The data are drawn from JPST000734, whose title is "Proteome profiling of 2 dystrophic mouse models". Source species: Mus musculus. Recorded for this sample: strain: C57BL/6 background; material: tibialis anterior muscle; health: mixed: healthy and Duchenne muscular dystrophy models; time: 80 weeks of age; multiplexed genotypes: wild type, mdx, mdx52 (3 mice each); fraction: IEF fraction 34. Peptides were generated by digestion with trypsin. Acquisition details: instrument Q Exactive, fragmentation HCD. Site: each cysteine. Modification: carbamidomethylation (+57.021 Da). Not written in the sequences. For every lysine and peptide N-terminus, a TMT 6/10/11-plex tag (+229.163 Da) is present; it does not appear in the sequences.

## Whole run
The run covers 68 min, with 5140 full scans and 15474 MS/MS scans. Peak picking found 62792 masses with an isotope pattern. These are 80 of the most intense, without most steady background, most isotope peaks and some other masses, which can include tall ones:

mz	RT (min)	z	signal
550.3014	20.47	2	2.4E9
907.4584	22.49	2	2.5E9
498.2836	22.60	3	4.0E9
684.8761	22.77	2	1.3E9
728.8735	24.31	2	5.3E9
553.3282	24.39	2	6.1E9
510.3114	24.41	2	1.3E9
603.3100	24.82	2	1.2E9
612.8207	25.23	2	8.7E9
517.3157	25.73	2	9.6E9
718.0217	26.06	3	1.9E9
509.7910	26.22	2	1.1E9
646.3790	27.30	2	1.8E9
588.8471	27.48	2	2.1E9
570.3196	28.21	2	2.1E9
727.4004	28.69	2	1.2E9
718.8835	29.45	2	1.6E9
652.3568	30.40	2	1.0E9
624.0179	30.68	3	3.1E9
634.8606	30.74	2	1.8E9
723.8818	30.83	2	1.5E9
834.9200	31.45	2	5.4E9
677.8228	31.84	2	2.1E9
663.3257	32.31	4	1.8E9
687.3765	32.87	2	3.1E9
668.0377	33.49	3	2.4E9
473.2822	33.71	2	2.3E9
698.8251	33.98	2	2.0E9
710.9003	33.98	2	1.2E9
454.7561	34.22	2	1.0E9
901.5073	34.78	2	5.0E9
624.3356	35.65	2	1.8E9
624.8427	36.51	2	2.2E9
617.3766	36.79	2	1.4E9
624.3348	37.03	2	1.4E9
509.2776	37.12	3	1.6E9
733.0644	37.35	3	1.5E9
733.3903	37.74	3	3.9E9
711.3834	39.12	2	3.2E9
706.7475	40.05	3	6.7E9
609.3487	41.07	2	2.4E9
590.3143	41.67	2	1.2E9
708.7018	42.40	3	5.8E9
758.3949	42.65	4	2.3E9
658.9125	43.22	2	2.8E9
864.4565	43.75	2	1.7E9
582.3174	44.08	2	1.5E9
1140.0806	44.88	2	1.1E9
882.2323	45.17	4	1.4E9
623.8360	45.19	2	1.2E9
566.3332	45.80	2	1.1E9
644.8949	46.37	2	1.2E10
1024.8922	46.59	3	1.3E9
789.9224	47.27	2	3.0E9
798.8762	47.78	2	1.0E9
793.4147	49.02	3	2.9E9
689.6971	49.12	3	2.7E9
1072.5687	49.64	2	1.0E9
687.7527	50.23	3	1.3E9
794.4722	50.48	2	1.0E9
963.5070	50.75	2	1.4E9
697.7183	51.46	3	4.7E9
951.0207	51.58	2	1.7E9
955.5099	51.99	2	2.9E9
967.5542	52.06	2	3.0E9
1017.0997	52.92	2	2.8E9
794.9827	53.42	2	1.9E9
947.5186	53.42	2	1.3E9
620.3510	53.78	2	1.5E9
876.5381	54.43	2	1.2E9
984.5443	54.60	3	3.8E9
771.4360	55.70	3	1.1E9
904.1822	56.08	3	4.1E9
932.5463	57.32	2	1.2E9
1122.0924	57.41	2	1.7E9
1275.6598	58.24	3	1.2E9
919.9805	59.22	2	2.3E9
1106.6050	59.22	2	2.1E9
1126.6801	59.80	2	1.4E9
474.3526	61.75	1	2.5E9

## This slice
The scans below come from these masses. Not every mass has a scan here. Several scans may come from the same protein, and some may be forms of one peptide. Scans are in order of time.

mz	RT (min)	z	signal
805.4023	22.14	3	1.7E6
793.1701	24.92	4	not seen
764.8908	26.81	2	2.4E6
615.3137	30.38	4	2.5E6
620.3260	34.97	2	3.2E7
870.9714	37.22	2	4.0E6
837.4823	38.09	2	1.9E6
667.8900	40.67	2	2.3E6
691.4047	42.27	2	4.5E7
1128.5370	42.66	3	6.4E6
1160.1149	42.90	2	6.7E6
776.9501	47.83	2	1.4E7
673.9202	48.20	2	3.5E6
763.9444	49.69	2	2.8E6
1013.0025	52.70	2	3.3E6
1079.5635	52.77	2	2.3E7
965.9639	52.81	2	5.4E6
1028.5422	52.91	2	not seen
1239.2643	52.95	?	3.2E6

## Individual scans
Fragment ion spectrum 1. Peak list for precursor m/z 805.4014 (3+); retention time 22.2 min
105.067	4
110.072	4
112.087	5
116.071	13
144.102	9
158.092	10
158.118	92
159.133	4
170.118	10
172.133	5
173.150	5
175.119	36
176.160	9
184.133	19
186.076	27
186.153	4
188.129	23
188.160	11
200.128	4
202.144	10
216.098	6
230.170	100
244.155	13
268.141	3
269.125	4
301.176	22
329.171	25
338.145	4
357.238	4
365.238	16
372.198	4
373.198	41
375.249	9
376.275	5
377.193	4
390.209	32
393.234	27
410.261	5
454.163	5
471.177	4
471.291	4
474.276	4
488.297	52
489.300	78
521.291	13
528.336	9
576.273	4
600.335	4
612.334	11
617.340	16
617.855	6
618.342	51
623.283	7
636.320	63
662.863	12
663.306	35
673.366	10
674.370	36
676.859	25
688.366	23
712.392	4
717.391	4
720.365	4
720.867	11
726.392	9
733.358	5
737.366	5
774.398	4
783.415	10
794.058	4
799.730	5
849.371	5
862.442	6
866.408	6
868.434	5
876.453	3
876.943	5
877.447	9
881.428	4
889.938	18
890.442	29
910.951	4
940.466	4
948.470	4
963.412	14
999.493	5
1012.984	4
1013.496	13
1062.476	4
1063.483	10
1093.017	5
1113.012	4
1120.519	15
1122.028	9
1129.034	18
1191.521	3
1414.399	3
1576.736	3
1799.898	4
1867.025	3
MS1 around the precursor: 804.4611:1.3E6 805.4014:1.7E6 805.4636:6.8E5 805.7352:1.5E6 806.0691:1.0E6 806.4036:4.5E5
Peaks accounted for:
175.119: y1 +R
390.209: y3 +SQ
576.273: y5 +GE
663.306: y6 +S
849.371: y8 +GE
963.412: y9 +N
1062.476: y10 +V
1191.521: y11 +E
889.938: y14++ +TEK
393.234: b1 +Y
521.291: b2 +Q
636.320: b3 +D
737.366: b4 +T
866.408: b5 +E
612.334: b6++ +K
676.859: b7++ +E
726.392: b8++ +V
783.415: b9++ +N
876.453: b11++ +GE
948.470: b13++ +SG
1012.984: b14++ +E
158.092: y1-NH3
372.198: y3-H2O
881.428: y14-NH3++
717.391: b8-H2O++
910.951: b12-H2O++
365.238: a1
799.730: precursor-NH3+++
112.087: immonium R-NH3
230.170: whole tag
890.442: y14++ 13C
ID: YQDTEKEVNGESGESQR
Est. probability: 0.99
Source protein: Cell death regulator Aven (Aven, Q9D9K3)

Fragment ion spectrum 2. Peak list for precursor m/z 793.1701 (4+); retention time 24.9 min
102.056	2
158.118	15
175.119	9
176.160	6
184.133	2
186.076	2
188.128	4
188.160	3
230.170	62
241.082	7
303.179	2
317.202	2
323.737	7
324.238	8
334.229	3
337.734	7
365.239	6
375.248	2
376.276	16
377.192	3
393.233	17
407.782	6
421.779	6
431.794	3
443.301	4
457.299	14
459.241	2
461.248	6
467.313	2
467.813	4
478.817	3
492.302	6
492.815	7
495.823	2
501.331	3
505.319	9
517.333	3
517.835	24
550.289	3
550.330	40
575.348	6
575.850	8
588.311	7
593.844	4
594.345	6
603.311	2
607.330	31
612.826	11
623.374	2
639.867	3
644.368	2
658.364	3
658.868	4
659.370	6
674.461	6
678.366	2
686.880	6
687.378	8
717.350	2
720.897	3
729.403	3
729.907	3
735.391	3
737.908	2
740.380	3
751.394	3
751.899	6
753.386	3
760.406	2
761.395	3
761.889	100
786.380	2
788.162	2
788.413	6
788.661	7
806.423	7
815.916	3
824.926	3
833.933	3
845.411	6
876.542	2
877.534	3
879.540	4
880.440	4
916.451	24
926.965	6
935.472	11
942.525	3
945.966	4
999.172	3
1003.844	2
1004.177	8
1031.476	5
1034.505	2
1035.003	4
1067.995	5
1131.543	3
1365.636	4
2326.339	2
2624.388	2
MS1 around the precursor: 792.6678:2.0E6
Peaks accounted for:
376.276: y1 +K
505.319: y2 +E
431.794: y3++ +K
467.313: y4++ +A
517.835: y5++ +T
575.348: y6++ +D
639.867: y7++ +E
1034.505: y14++
317.202: b1 +S
674.461: b2 +K
337.734: b2++
421.779: b4++ +PA
457.299: b5++ +A
492.815: b6++ +A
550.330: b7++ +D
593.844: b8++ +S
658.364: b9++ +E
686.880: b10++ +G
751.394: b11++ +E
815.916: b12++ +E
880.440: b13++ +E
760.406: y9-NH3++
824.926: y10-NH3++
678.366: b10-NH3++
788.162: precursor-NH3++++
102.056: immonium E
230.170: whole tag
467.813: y4++ 13C
575.850: y6++ 13C
594.345: b8++ 13C
658.868: b9++ 13C
659.370: b9++ 13C2
687.378: b10++ 13C
751.899: b11++ 13C
788.413: precursor-NH3++++ 13C
788.661: precursor-NH3++++ 13C2
1035.003: y14++ 13C
ID: SKPAAADSEGEEEEEDTAKEK via the M+3 peak
Est. probability: 0.99
Source protein: ATP-binding cassette sub-family F member 1 (Abcf1, Q6P542)

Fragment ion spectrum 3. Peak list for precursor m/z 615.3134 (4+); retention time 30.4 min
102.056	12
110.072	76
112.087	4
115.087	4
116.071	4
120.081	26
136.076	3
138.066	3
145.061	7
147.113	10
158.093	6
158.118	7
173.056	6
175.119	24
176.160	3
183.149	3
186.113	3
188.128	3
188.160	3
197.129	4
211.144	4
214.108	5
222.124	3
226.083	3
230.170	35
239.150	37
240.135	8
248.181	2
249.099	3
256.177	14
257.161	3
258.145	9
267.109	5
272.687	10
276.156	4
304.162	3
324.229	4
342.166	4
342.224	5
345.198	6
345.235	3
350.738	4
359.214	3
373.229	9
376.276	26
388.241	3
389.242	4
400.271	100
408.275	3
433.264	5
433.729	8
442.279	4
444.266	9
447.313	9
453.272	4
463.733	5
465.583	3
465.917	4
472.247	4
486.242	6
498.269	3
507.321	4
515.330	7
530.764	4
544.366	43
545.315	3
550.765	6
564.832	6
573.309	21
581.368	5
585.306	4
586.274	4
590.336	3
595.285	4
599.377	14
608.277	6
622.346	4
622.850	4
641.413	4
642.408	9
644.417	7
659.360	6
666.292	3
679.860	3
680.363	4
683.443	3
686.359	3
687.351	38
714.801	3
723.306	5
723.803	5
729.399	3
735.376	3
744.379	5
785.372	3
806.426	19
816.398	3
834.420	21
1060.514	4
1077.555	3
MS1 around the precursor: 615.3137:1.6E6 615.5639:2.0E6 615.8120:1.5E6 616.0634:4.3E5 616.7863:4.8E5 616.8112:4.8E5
Peaks accounted for:
376.276: y1 +K
447.313: y2 +A
544.366: y3 +P
272.687: y3++
350.738: y4++ +R
400.271: y5++ +V
507.321: y7++ +VD
564.832: y8++ +D
622.346: y9++ +D
679.860: y10++ +D
744.379: y11++ +E
373.229: b1 +E[Methyl]
444.266: b2 +A
573.309: b3 +E
687.351: b4 +N
834.420: b5 +F
486.242: b6++ +H
550.765: b7++ +E
608.277: b8++ +D
723.306: b10++ +DD
683.443: y4-NH3
342.224: y4-NH3++
735.376: y11-H2O++
345.235: a1
545.315: a3
659.360: a4
806.426: a5
249.099: int HE-H2O
256.177: int VR
267.109: int HE
102.056: immonium E
110.072: immonium H
112.087: immonium R-NH3
120.081: immonium F
230.170: whole tag
622.850: y9++ 13C
680.363: y10++ 13C
723.803: b10++ 13C
ID: E[Methyl]AENFHEDDDVDVRPAK
Est. probability: 0.85
Source protein: Nexilin (Nexn, Q7TPW1)

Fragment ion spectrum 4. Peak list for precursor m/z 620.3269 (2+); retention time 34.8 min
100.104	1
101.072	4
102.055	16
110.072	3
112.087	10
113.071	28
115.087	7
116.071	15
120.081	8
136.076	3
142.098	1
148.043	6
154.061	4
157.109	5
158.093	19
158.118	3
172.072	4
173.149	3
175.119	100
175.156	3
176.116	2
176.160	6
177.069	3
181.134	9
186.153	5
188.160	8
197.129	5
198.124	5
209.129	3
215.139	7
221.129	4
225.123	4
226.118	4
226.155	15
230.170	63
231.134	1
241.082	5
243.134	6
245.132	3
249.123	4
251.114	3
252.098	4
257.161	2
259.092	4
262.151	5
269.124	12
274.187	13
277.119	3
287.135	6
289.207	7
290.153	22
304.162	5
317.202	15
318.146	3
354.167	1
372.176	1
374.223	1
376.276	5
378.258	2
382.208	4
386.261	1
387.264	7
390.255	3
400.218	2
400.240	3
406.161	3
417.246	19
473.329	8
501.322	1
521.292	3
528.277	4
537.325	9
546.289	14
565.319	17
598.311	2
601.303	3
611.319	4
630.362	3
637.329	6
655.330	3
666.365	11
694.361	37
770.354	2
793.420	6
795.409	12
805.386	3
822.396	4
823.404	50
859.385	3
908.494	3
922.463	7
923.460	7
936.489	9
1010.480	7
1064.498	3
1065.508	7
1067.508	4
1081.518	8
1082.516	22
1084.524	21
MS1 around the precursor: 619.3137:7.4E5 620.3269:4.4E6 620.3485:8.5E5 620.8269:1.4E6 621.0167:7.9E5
Peaks accounted for:
175.119: y1 +R
304.162: y2 +E
417.246: y3 +L
546.289: y4 +E
822.396: y6 +FE
317.202: b1 +S
565.319: b3 +TF
694.361: b4 +E
823.404: b5 +E
936.489: b6 +L
157.109: y1-H2O
158.093: y1-NH3
287.135: y2-NH3
400.218: y3-NH3
528.277: y4-H2O
400.240: b2-H2O
805.386: b5-H2O
289.207: a1
390.255: a2
537.325: a3
666.365: a4
795.409: a5
908.494: a6
611.319: precursor-H2O++
354.167: int EEL-H2O
372.176: int EEL
406.161: int FEE
102.055: immonium E
112.087: immonium R-NH3
120.081: immonium F
230.170: whole tag
ID: STFEELER
Est. probability: 0.99
Source protein: Nexilin (Nexn, Q7TPW1)

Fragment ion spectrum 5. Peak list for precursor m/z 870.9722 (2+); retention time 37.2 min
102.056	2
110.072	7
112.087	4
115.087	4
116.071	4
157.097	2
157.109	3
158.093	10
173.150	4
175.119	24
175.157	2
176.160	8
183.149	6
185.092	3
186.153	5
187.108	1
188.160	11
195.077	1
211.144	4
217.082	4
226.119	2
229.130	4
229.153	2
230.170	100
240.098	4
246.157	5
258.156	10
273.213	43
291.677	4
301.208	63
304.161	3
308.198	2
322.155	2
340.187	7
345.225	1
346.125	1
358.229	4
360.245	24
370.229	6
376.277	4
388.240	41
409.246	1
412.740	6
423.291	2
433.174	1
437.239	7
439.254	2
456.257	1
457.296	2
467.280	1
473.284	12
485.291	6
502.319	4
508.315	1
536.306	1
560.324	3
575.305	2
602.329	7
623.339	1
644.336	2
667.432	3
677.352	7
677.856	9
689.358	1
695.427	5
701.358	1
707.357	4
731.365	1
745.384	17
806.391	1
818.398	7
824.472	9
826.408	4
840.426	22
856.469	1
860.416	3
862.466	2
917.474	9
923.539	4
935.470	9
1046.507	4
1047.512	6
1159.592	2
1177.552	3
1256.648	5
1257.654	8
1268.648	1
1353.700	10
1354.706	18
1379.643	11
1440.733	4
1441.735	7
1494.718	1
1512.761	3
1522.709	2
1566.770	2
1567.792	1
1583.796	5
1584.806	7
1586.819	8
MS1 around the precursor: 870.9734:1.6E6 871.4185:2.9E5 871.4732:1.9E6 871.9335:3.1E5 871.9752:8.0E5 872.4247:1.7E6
Peaks accounted for:
175.119: y1 +R
246.157: y2 +A
345.225: y3 +V
473.284: y4 +Q
602.329: y5 +E
731.365: y6 +E
818.398: y7 +S
917.474: y8 +V
1046.507: y9 +E
1159.592: y10 +L
1256.648: y11 +P
1353.700: y12 +P
677.352: y12++
1440.733: y13 +S
301.208: b1 +A
388.240: b2 +S
485.291: b3 +P
695.427: b5 +PL
824.472: b6 +E
923.539: b7 +V
1268.648: b10 +SEE
157.109: y1-H2O
158.093: y1-NH3
229.130: y2-NH3
456.257: y4-NH3
370.229: b2-H2O
467.280: b3-H2O
273.213: a1
360.245: a2
457.296: a3
667.432: a5
862.466: precursor-NH3++
157.097: int SP-CO
183.149: int PL-CO
185.092: int SP
187.108: int VS
211.144: int PL
217.082: int SE
308.198: int PPL
340.187: int PLE
346.125: int SEE
437.239: int PPLE
439.254: int PLEV
536.306: int PPLEV
623.339: int PPLEVS
102.056: immonium E
112.087: immonium R-NH3
230.170: whole tag
677.856: y12++ 13C
1047.512: y9 13C
ID: ASPPLEVSEEQVAR
Est. probability: 0.99
Source protein: Ubiquitin-associated domain-containing protein 2 (Ubac2, Q8R1K1)

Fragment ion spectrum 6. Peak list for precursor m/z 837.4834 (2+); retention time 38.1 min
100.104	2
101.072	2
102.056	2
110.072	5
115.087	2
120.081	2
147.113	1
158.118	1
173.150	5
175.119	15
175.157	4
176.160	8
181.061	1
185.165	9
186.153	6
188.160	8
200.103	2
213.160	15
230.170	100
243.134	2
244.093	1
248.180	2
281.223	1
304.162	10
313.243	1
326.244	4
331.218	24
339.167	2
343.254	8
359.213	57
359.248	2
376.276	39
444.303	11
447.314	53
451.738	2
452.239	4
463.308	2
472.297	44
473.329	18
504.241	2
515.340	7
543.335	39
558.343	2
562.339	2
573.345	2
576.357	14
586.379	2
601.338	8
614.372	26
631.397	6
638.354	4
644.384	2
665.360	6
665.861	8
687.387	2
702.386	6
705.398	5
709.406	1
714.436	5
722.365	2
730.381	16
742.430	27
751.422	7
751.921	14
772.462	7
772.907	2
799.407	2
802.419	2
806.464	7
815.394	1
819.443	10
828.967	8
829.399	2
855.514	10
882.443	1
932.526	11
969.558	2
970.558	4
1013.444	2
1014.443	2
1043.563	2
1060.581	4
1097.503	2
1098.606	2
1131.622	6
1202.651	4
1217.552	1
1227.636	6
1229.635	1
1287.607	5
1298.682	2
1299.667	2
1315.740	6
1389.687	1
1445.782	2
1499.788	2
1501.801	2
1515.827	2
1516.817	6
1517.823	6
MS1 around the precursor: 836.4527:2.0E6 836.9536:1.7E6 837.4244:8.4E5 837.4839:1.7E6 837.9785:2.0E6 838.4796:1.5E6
Peaks accounted for:
376.276: y1 +K
447.314: y2 +A
576.357: y3 +E
705.398: y4 +E
819.443: y5 +N
932.526: y6 +L
1060.581: y7 +Q
1131.622: y8 +A
1202.651: y9 +A
1315.740: y10 +L
359.213: b1 +E
472.297: b2 +L
543.335: b3 +A
614.372: b4 +A
742.430: b5 +Q
855.514: b6 +L
969.558: b7 +N
1098.606: b8 +E
1227.636: b9 +E
1298.682: b10 +A
359.248: y1-NH3
558.343: y3-H2O
687.387: y4-H2O
802.419: y5-NH3
1043.563: y7-NH3
331.218: a1
444.303: a2
515.340: a3
586.379: a4
714.436: a5
828.967: precursor-NH3++
200.103: int AQ
244.093: int NE
101.072: immonium Q
102.056: immonium E
230.170: whole tag
ID: ELAAQLNEEAK
Est. probability: 0.90
Source protein: FACT complex subunit SPT16 (Supt16h, Q920B9)

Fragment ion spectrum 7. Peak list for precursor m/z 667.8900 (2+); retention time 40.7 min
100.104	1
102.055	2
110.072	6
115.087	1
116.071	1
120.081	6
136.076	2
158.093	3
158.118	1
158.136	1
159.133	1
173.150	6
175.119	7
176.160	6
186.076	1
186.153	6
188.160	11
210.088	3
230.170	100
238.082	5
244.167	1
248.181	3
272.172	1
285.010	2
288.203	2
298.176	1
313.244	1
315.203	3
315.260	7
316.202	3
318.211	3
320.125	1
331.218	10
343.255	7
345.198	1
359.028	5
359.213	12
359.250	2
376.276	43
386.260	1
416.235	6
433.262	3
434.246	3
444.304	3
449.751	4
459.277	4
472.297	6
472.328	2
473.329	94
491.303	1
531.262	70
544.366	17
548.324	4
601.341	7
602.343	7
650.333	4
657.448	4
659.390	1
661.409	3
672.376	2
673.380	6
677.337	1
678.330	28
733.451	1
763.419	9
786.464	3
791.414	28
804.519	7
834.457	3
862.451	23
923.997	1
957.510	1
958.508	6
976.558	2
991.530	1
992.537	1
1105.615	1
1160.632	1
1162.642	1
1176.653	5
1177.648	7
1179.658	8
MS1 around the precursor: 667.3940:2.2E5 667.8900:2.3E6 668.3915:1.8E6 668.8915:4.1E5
Peaks accounted for:
376.276: y1 +K
473.329: y2 +P
544.366: y3 +A
657.448: y4 +L
804.519: y5 +F
976.558: y7 +GD
359.213: b1 +E
416.235: b2 +G
531.262: b3 +D
678.330: b4 +F
791.414: b5 +L
862.451: b6 +A
359.250: y1-NH3
331.218: a1
650.333: a4
763.419: a5
834.457: a6
320.125: int GDF
102.055: immonium E
120.081: immonium F
230.170: whole tag
ID: EGDFLAPK
Est. probability: 0.99
Source protein: Carbohydrate-responsive element-binding protein (Mlxipl, Q99MZ3)
Likely also present: IEEALGDK [z=2] - b2 472.297, y2 491.303, y3 548.324, b3 601.341, y4 661.409, b4 672.376, b7 957.510

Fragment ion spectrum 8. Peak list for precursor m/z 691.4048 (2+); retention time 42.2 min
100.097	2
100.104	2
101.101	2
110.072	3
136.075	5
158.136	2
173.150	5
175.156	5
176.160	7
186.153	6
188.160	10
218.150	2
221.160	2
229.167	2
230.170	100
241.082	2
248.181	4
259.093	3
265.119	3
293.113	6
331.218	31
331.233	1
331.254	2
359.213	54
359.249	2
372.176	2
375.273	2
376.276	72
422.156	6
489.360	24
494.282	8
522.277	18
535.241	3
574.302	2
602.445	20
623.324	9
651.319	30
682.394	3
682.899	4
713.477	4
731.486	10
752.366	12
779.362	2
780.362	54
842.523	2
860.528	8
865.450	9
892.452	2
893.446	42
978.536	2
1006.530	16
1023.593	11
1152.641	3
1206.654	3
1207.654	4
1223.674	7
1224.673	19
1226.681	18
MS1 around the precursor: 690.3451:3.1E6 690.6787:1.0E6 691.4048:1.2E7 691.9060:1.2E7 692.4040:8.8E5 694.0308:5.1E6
Peaks accounted for:
376.276: y1 +K
489.360: y2 +I
602.445: y3 +L
731.486: y4 +E
860.528: y5 +E
1023.593: y6 +Y
359.213: b1 +E
522.277: b2 +Y
651.319: b3 +E
780.362: b4 +E
893.446: b5 +L
1006.530: b6 +I
359.249: y1-NH3
713.477: y4-H2O
842.523: y5-H2O
331.218: a1
494.282: a2
623.324: a3
752.366: a4
865.450: a5
978.536: a6
682.394: precursor-H2O++
241.082: int EE-H2O
259.093: int EE
265.119: int YE-CO
293.113: int YE
372.176: int EEL
422.156: int YEE
535.241: int YEEL
136.075: immonium Y
230.170: whole tag
682.899: precursor-H2O++ 13C
ID: EYEELIK
Est. probability: 0.99
Source protein: Nexilin (Nexn, Q7TPW1)

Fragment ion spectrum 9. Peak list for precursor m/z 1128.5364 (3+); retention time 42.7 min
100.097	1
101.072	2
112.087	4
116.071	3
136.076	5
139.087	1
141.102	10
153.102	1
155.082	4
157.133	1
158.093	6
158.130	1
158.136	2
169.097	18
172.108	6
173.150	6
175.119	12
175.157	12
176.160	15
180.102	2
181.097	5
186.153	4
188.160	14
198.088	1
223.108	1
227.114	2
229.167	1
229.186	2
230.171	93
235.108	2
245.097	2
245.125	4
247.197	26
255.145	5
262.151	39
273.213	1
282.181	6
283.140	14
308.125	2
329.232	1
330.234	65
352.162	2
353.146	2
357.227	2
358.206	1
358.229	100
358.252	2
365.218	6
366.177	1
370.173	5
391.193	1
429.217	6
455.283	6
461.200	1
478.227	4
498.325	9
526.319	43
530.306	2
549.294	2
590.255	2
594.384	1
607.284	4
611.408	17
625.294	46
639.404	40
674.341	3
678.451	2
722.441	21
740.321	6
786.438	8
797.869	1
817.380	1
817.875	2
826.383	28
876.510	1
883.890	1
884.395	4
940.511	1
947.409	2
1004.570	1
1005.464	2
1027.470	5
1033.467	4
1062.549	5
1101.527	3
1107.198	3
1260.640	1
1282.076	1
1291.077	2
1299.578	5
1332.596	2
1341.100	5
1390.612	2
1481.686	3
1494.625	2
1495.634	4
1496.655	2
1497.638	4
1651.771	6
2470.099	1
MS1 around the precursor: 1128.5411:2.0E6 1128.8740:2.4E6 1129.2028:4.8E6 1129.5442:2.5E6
Peaks accounted for:
175.119: y1 +R
262.151: y2 +S
391.193: y3 +E
478.227: y4 +S
625.294: y5 +F
740.321: y6 +D
549.294: y7++ +K
1260.640: y8 +Y
674.341: y9++ +S
797.869: y11++ +SC
1651.771: y12 +G
826.383: y12++
883.890: y13++ +D
1033.467: y16++ +GLE
1299.578: y21++
358.229: b1 +Q
455.283: b2 +P
526.319: b3 +A
639.404: b4 +I
786.438: b5 +M[Oxidation]
940.511: b7 +PG
158.093: y1-NH3
245.125: y2-NH3
461.200: y4-NH3
607.284: y5-H2O
817.380: y12-H2O++
817.875: y12-NH3++
1291.077: y21-NH3++
722.441: b5-CH4SO
876.510: b7-CH4SO
1004.570: b8-CH4SO
330.234: a1
498.325: a3
611.408: a4
1107.198: precursor-CH4SO+++
141.102: int PA-CO
155.082: int PG
169.097: int PA
235.108: int FS
245.097: int M[Oxidation]P
282.181: int PAI
283.140: int PGQ
308.125: int SYG
370.173: int PGQS
429.217: int PAIM[Oxidation]
590.255: int PGQSYG
101.072: immonium Q
112.087: immonium R-NH3
136.076: immonium Y
230.171: whole tag
ID: QPAIM[Oxidation]PGQSYGLEDGSCSYKDFSESR
Est. probability: 0.99
Source protein: Heterogeneous nuclear ribonucleoprotein L (Hnrnpl, Q8R081)

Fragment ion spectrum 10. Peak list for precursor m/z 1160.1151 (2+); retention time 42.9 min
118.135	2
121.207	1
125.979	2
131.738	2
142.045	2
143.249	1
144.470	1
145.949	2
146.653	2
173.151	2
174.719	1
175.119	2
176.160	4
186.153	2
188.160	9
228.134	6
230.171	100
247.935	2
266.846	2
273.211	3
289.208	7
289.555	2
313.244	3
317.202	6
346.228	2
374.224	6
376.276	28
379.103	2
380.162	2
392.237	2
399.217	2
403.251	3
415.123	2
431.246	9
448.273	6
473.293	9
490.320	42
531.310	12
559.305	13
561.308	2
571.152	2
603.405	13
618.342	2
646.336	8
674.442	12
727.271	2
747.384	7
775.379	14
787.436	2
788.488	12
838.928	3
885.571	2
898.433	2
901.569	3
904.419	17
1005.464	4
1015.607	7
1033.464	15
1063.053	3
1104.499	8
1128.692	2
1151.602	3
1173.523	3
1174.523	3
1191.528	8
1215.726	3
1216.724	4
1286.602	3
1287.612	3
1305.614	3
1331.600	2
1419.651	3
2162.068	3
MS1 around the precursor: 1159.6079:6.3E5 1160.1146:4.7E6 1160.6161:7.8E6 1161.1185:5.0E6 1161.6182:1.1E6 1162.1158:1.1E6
Peaks accounted for:
376.276: y1 +K
490.320: y2 +N
603.405: y3 +I
674.442: y4 +A
788.488: y5 +N
901.569: y6 +L
1015.607: y7 +N
1128.692: y8 +I
1215.726: y9 +S
317.202: b1 +S
374.224: b2 +G
431.246: b3 +G
559.305: b4 +Q
646.336: b5 +S
775.379: b6 +E
904.419: b7 +E
1033.464: b8 +E
1104.499: b9 +A
1191.528: b10 +S
473.293: y2-NH3
1173.523: b10-H2O
1286.602: b11-H2O
289.208: a1
346.228: a2
403.251: a3
531.310: a4
618.342: a5
747.384: a6
1005.464: a8
1151.602: precursor-NH3++
228.134: int IN
230.171: whole tag
1174.523: b10-H2O 13C
1216.724: y9 13C
1287.612: b11-H2O 13C
ID: SGGQSEEEASINLNAINK
Est. probability: 0.99
Source protein: Fructose-bisphosphate aldolase A (Aldoa, P05064)

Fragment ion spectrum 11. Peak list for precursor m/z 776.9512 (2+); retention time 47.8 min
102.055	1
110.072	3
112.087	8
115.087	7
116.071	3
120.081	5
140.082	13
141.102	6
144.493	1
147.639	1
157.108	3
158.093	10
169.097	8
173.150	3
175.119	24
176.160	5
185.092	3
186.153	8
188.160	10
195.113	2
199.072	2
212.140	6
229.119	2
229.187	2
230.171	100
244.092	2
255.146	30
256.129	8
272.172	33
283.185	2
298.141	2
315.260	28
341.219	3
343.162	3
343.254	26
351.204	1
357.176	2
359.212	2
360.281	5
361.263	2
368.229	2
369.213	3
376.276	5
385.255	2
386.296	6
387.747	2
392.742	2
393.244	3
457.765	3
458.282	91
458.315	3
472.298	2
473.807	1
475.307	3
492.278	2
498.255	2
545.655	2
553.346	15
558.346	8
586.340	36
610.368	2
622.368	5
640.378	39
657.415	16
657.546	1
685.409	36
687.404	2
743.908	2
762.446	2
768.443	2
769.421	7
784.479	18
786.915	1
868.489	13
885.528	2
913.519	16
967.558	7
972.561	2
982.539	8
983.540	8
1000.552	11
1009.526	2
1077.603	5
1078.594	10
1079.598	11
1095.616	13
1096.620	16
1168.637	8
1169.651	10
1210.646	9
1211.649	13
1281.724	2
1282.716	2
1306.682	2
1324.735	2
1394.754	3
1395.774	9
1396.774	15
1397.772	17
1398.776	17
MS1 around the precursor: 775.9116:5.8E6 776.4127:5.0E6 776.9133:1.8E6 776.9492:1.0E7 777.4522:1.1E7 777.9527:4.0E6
Peaks accounted for:
175.119: y1 +R
272.172: y2 +P
385.255: y3 +I
553.346: y5 +PA
640.378: y6 +S
769.421: y7 +E
868.489: y8 +V
967.558: y9 +V
1095.616: y10 +Q
1210.646: y11 +D
343.254: b1 +L
458.282: b2 +D
586.340: b3 +Q
685.409: b4 +V
784.479: b5 +V
913.519: b6 +E
1000.552: b7 +S
1168.637: b9 +PA
1281.724: b10 +I
157.108: y1-H2O
158.093: y1-NH3
255.146: y2-NH3
368.229: y3-NH3
622.368: y6-H2O
1077.603: y10-H2O
1078.594: y10-NH3
982.539: b7-H2O
1079.598: b8-H2O
315.260: a1
558.346: a3
657.415: a4
885.528: a6
972.561: a7
768.443: precursor-NH3++
141.102: int PA-CO
169.097: int PA
185.092: int SP
229.119: int VE
244.092: int DQ
256.129: int SPA
343.162: int DQV
369.213: int SPAI
102.055: immonium E
112.087: immonium R-NH3
230.171: whole tag
983.540: b7-H2O 13C
1096.620: y10 13C
1169.651: b9 13C
ID: LDQVVESPAIPR
Est. probability: 0.99
Source protein: Ankyrin-1 (Ank1, Q02357)

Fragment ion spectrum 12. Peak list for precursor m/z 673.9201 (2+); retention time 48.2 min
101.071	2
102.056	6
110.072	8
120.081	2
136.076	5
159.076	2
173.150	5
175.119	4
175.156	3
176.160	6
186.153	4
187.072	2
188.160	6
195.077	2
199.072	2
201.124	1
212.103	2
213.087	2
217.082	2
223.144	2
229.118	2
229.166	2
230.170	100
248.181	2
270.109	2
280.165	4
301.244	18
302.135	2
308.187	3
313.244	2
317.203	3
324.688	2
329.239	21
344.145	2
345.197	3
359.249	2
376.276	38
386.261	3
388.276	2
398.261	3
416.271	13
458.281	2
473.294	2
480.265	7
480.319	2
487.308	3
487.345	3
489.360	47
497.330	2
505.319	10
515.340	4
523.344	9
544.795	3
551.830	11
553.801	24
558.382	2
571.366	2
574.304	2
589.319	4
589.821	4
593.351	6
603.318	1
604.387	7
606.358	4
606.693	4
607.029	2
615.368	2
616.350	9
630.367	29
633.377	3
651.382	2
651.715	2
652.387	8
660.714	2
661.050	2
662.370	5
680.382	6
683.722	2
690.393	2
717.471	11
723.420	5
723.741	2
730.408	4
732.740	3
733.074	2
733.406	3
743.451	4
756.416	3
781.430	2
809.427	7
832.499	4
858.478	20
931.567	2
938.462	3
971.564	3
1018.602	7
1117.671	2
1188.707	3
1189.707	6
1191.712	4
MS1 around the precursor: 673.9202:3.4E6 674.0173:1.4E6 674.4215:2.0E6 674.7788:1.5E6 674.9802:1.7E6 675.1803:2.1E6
Peaks accounted for:
376.276: y1 +K
489.360: y2 +L
604.387: y3 +D
717.471: y4 +I
832.499: y5 +D
931.567: y6 +V
1018.602: y7 +S
329.239: b1 +V
416.271: b2 +S
515.340: b3 +V
630.367: b4 +D
743.451: b5 +I
858.478: b6 +D
971.564: b7 +L
359.249: y1-NH3
398.261: b2-H2O
497.330: b3-H2O
301.244: a1
388.276: a2
487.345: a3
302.135: int SVD
344.145: int DID
230.170: whole tag
ID: VSVDIDLK
Est. probability: 0.99
Source protein: Intermembrane lipid transfer protein VPS13C (Vps13c, Q8BX70)

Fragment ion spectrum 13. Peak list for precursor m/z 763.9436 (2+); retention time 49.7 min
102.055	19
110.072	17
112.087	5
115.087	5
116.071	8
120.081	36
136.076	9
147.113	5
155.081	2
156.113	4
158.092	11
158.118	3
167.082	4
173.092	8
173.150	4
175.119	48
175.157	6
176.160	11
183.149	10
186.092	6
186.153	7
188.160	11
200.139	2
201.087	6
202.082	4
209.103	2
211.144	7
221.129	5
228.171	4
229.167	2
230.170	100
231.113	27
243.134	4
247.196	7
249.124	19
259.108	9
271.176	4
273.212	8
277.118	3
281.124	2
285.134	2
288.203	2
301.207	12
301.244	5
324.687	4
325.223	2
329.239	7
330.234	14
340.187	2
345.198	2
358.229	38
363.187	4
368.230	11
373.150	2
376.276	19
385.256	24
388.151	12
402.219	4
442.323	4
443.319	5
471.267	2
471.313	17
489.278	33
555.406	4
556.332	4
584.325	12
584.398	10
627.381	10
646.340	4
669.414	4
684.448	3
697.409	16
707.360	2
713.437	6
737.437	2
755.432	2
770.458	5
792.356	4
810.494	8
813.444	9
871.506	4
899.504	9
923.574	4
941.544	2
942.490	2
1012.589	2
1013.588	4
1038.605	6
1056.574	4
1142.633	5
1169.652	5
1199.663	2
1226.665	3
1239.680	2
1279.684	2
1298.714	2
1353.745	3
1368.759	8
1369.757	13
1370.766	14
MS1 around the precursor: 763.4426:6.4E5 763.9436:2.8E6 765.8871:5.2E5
Peaks accounted for:
175.119: y1 +R
288.203: y2 +I
489.278: y4 +SN
1169.652: y10
1226.665: y11 +G
301.207: b1 +A
358.229: b2 +G
584.325: b4 +PE
697.409: b5 +L
810.494: b6 +L
923.574: b7 +L
1038.605: b8 +D
1239.680: b10 +SN
158.092: y1-NH3
271.176: y2-NH3
471.267: y4-H2O
813.444: y7-NH3
273.212: a1
330.234: a2
556.332: a4
669.414: a5
755.432: precursor-NH3++
340.187: int PEL
102.055: immonium E
112.087: immonium R-NH3
230.170: whole tag
ID: AGPELLLDSNIR
Est. probability: 0.99
Source protein: ER membrane protein complex subunit 3 (Emc3, Q99KI3)

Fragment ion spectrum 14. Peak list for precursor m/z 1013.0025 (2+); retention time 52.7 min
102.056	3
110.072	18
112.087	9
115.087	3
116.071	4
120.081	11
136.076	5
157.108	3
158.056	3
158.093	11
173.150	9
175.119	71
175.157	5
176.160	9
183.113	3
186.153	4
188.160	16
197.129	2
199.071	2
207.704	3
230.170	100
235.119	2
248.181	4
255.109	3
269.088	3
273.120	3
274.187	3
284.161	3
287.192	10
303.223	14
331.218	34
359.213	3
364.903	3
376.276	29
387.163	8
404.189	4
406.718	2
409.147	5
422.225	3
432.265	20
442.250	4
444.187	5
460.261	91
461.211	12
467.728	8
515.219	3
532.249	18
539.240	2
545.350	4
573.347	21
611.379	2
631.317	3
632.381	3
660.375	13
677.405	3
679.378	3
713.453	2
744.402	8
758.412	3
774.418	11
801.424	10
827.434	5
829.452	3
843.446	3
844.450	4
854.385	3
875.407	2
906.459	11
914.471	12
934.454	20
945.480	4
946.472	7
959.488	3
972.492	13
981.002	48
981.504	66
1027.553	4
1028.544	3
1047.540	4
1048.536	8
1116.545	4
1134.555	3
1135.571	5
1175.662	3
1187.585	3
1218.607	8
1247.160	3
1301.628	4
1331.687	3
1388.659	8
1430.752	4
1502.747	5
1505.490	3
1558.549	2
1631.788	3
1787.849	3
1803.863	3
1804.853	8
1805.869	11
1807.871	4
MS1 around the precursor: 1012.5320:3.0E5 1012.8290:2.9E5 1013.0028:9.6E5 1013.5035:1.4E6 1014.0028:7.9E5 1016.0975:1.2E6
Peaks accounted for:
175.119: y1 +R
404.189: y3 +ND
461.211: y4 +G
532.249: y5 +A
631.317: y6 +V
744.402: y7 +L
331.218: b1 +T
460.261: b2 +E
573.347: b3 +L
660.375: b4 +S
774.418: b5 +N
934.454: b6 +C
1047.540: b7 +I
1134.555: b8 +S
157.108: y1-H2O
158.093: y1-NH3
273.120: y2-NH3
387.163: y3-NH3
444.187: y4-NH3
515.219: y5-NH3
827.434: y8-CH4SO
914.471: y9-CH4SO
1027.553: y10-CH4SO
1187.585: y11-CH4SO
1301.628: y12-CH4SO
1388.659: y13-CH4SO
442.250: b2-H2O
1116.545: b8-H2O
303.223: a1
432.265: a2
545.350: a3
632.381: a4
906.459: a6
981.002: precursor-CH4SO++
102.056: immonium E
112.087: immonium R-NH3
230.170: whole tag
981.504: precursor-CH4SO++ 13C
ID: TELSNCISM[Oxidation]LVAGNDR
Est. probability: 0.99
Source protein: E3 ubiquitin-protein ligase TRIM63 (Trim63, Q38HM4)

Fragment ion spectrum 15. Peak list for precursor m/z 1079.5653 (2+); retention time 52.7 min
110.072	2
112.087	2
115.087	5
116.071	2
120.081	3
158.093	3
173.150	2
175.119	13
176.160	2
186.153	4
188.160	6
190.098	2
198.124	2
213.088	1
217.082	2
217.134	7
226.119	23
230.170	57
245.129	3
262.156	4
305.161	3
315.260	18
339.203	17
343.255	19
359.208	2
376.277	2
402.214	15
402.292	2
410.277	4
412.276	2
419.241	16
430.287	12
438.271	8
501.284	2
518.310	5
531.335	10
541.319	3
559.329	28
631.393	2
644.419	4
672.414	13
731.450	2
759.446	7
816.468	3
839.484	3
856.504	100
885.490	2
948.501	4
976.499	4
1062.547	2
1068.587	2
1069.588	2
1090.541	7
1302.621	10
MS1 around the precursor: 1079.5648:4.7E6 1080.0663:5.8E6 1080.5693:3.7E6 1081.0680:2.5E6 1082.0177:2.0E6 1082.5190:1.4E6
Peaks accounted for:
175.119: y1 +R
419.241: y3 +PF
518.310: y4 +V
631.393: y5 +I
856.504: y7 +PQ
1068.587: y9 +PD
343.255: b1 +I
430.287: b2 +S
559.329: b3 +E
672.414: b4 +L
759.446: b5 +S
816.468: b6 +G
976.499: b7 +C
1090.541: b8 +N
1302.621: b10 +PD
158.093: y1-NH3
305.161: y2-NH3
402.214: y3-NH3
501.284: y4-NH3
839.484: y7-NH3
412.276: b2-H2O
541.319: b3-H2O
315.260: a1
402.292: a2
531.335: a3
644.419: a4
731.450: a5
948.501: a7
1062.547: a8
198.124: int PQ-CO
213.088: int PD
217.082: int SE
217.134: int PF-CO
226.119: int PQ
245.129: int PF
339.203: int PQI
438.271: int PQIV
112.087: immonium R-NH3
120.081: immonium F
230.170: whole tag
1069.588: y9 13C
ID: ISELSGCNPDPQIVPFR
Est. probability: 0.99
Source protein: L-2-hydroxyglutarate dehydrogenase, mitochondrial (L2hgdh, Q91YP0)

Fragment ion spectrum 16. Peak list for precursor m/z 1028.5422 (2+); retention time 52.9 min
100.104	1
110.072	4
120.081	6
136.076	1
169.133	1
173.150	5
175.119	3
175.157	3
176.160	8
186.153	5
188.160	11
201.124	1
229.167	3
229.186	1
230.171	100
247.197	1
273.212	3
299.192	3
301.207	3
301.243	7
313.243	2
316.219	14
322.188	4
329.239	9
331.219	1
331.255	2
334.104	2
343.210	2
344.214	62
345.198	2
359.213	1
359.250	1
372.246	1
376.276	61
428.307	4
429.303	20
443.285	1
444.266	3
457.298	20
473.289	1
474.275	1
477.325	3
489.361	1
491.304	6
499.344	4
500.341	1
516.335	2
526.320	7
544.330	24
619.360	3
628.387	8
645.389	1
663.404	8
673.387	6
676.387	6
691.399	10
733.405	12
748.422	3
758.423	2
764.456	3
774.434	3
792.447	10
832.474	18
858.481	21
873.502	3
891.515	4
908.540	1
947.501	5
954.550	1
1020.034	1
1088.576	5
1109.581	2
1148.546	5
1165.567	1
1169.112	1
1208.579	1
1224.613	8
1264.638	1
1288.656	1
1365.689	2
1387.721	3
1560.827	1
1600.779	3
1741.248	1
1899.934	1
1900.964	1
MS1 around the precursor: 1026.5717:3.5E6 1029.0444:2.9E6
Peaks accounted for:
376.276: y1 +K
491.304: y2 +D
619.360: y3 +Q
676.387: y4 +G
733.405: y5 +G
832.474: y6 +V
947.501: y7 +D
1165.567: y8 +W[Dioxidation]
1264.638: y9 +V
1365.689: y10 +T
344.214: b1 +N
457.298: b2 +I
544.330: b3 +S
691.399: b4 +F
792.447: b5 +T
891.515: b6 +V
1109.581: b7 +W[Dioxidation]
1224.613: b8 +D
359.250: y1-NH3
473.289: y2-H2O
474.275: y2-NH3
1148.546: y8-NH3
526.320: b3-H2O
673.387: b4-H2O
774.434: b5-H2O
873.502: b6-H2O
316.219: a1
429.303: a2
516.335: a3
663.404: a4
764.456: a5
1020.034: precursor-NH3++
201.124: int IS
334.104: int W[Dioxidation]D
120.081: immonium F
230.171: whole tag
ID: NISFTVW[Dioxidation]DVGGQDK
Est. probability: 0.90
Source protein: ADP-ribosylation factor 1 (Arf1, P84078) (or a close relative)

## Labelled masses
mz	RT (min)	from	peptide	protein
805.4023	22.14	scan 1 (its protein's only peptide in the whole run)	YQDTEKEVNGESGESQR	Aven (rests on one peptide)
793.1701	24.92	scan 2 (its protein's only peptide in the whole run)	SKPAAADSEGEEEEEDTAKEK via the M+3 peak	Abcf1 (rests on one peptide)
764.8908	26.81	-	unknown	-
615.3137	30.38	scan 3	E[Methyl]AENFHEDDDVDVRPAK	Nexn
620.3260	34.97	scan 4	STFEELER	Nexn
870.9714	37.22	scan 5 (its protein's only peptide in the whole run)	ASPPLEVSEEQVAR	Ubac2 (rests on one peptide)
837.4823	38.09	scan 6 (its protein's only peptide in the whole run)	ELAAQLNEEAK	Supt16h (rests on one peptide)
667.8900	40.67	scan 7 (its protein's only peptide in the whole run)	EGDFLAPK	Mlxipl (rests on one peptide)
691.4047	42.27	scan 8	EYEELIK	Nexn
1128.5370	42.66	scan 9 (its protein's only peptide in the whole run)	QPAIM[Oxidation]PGQSYGLEDGSCSYKDFSESR	Hnrnpl (rests on one peptide)
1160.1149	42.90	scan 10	SGGQSEEEASINLNAINK	Aldoa
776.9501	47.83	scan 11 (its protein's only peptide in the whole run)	LDQVVESPAIPR	Ank1 (rests on one peptide)
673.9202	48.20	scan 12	VSVDIDLK	Vps13c
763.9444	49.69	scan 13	AGPELLLDSNIR	Emc3
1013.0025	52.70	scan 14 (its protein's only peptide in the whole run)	TELSNCISM[Oxidation]LVAGNDR	Trim63 (rests on one peptide)
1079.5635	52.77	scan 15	ISELSGCNPDPQIVPFR	L2hgdh
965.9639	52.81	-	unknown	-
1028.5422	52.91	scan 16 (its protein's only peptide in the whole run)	NISFTVW[Dioxidation]DVGGQDK	Arf1 (or a close relative) (rests on one peptide)
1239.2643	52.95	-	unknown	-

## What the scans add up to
- Scans 3, 4 and 8: 3 peptides of Nexilin (Nexn, Q7TPW1). These scans cover residues 180-187, 361-367 and 416-432 of its 607 residues.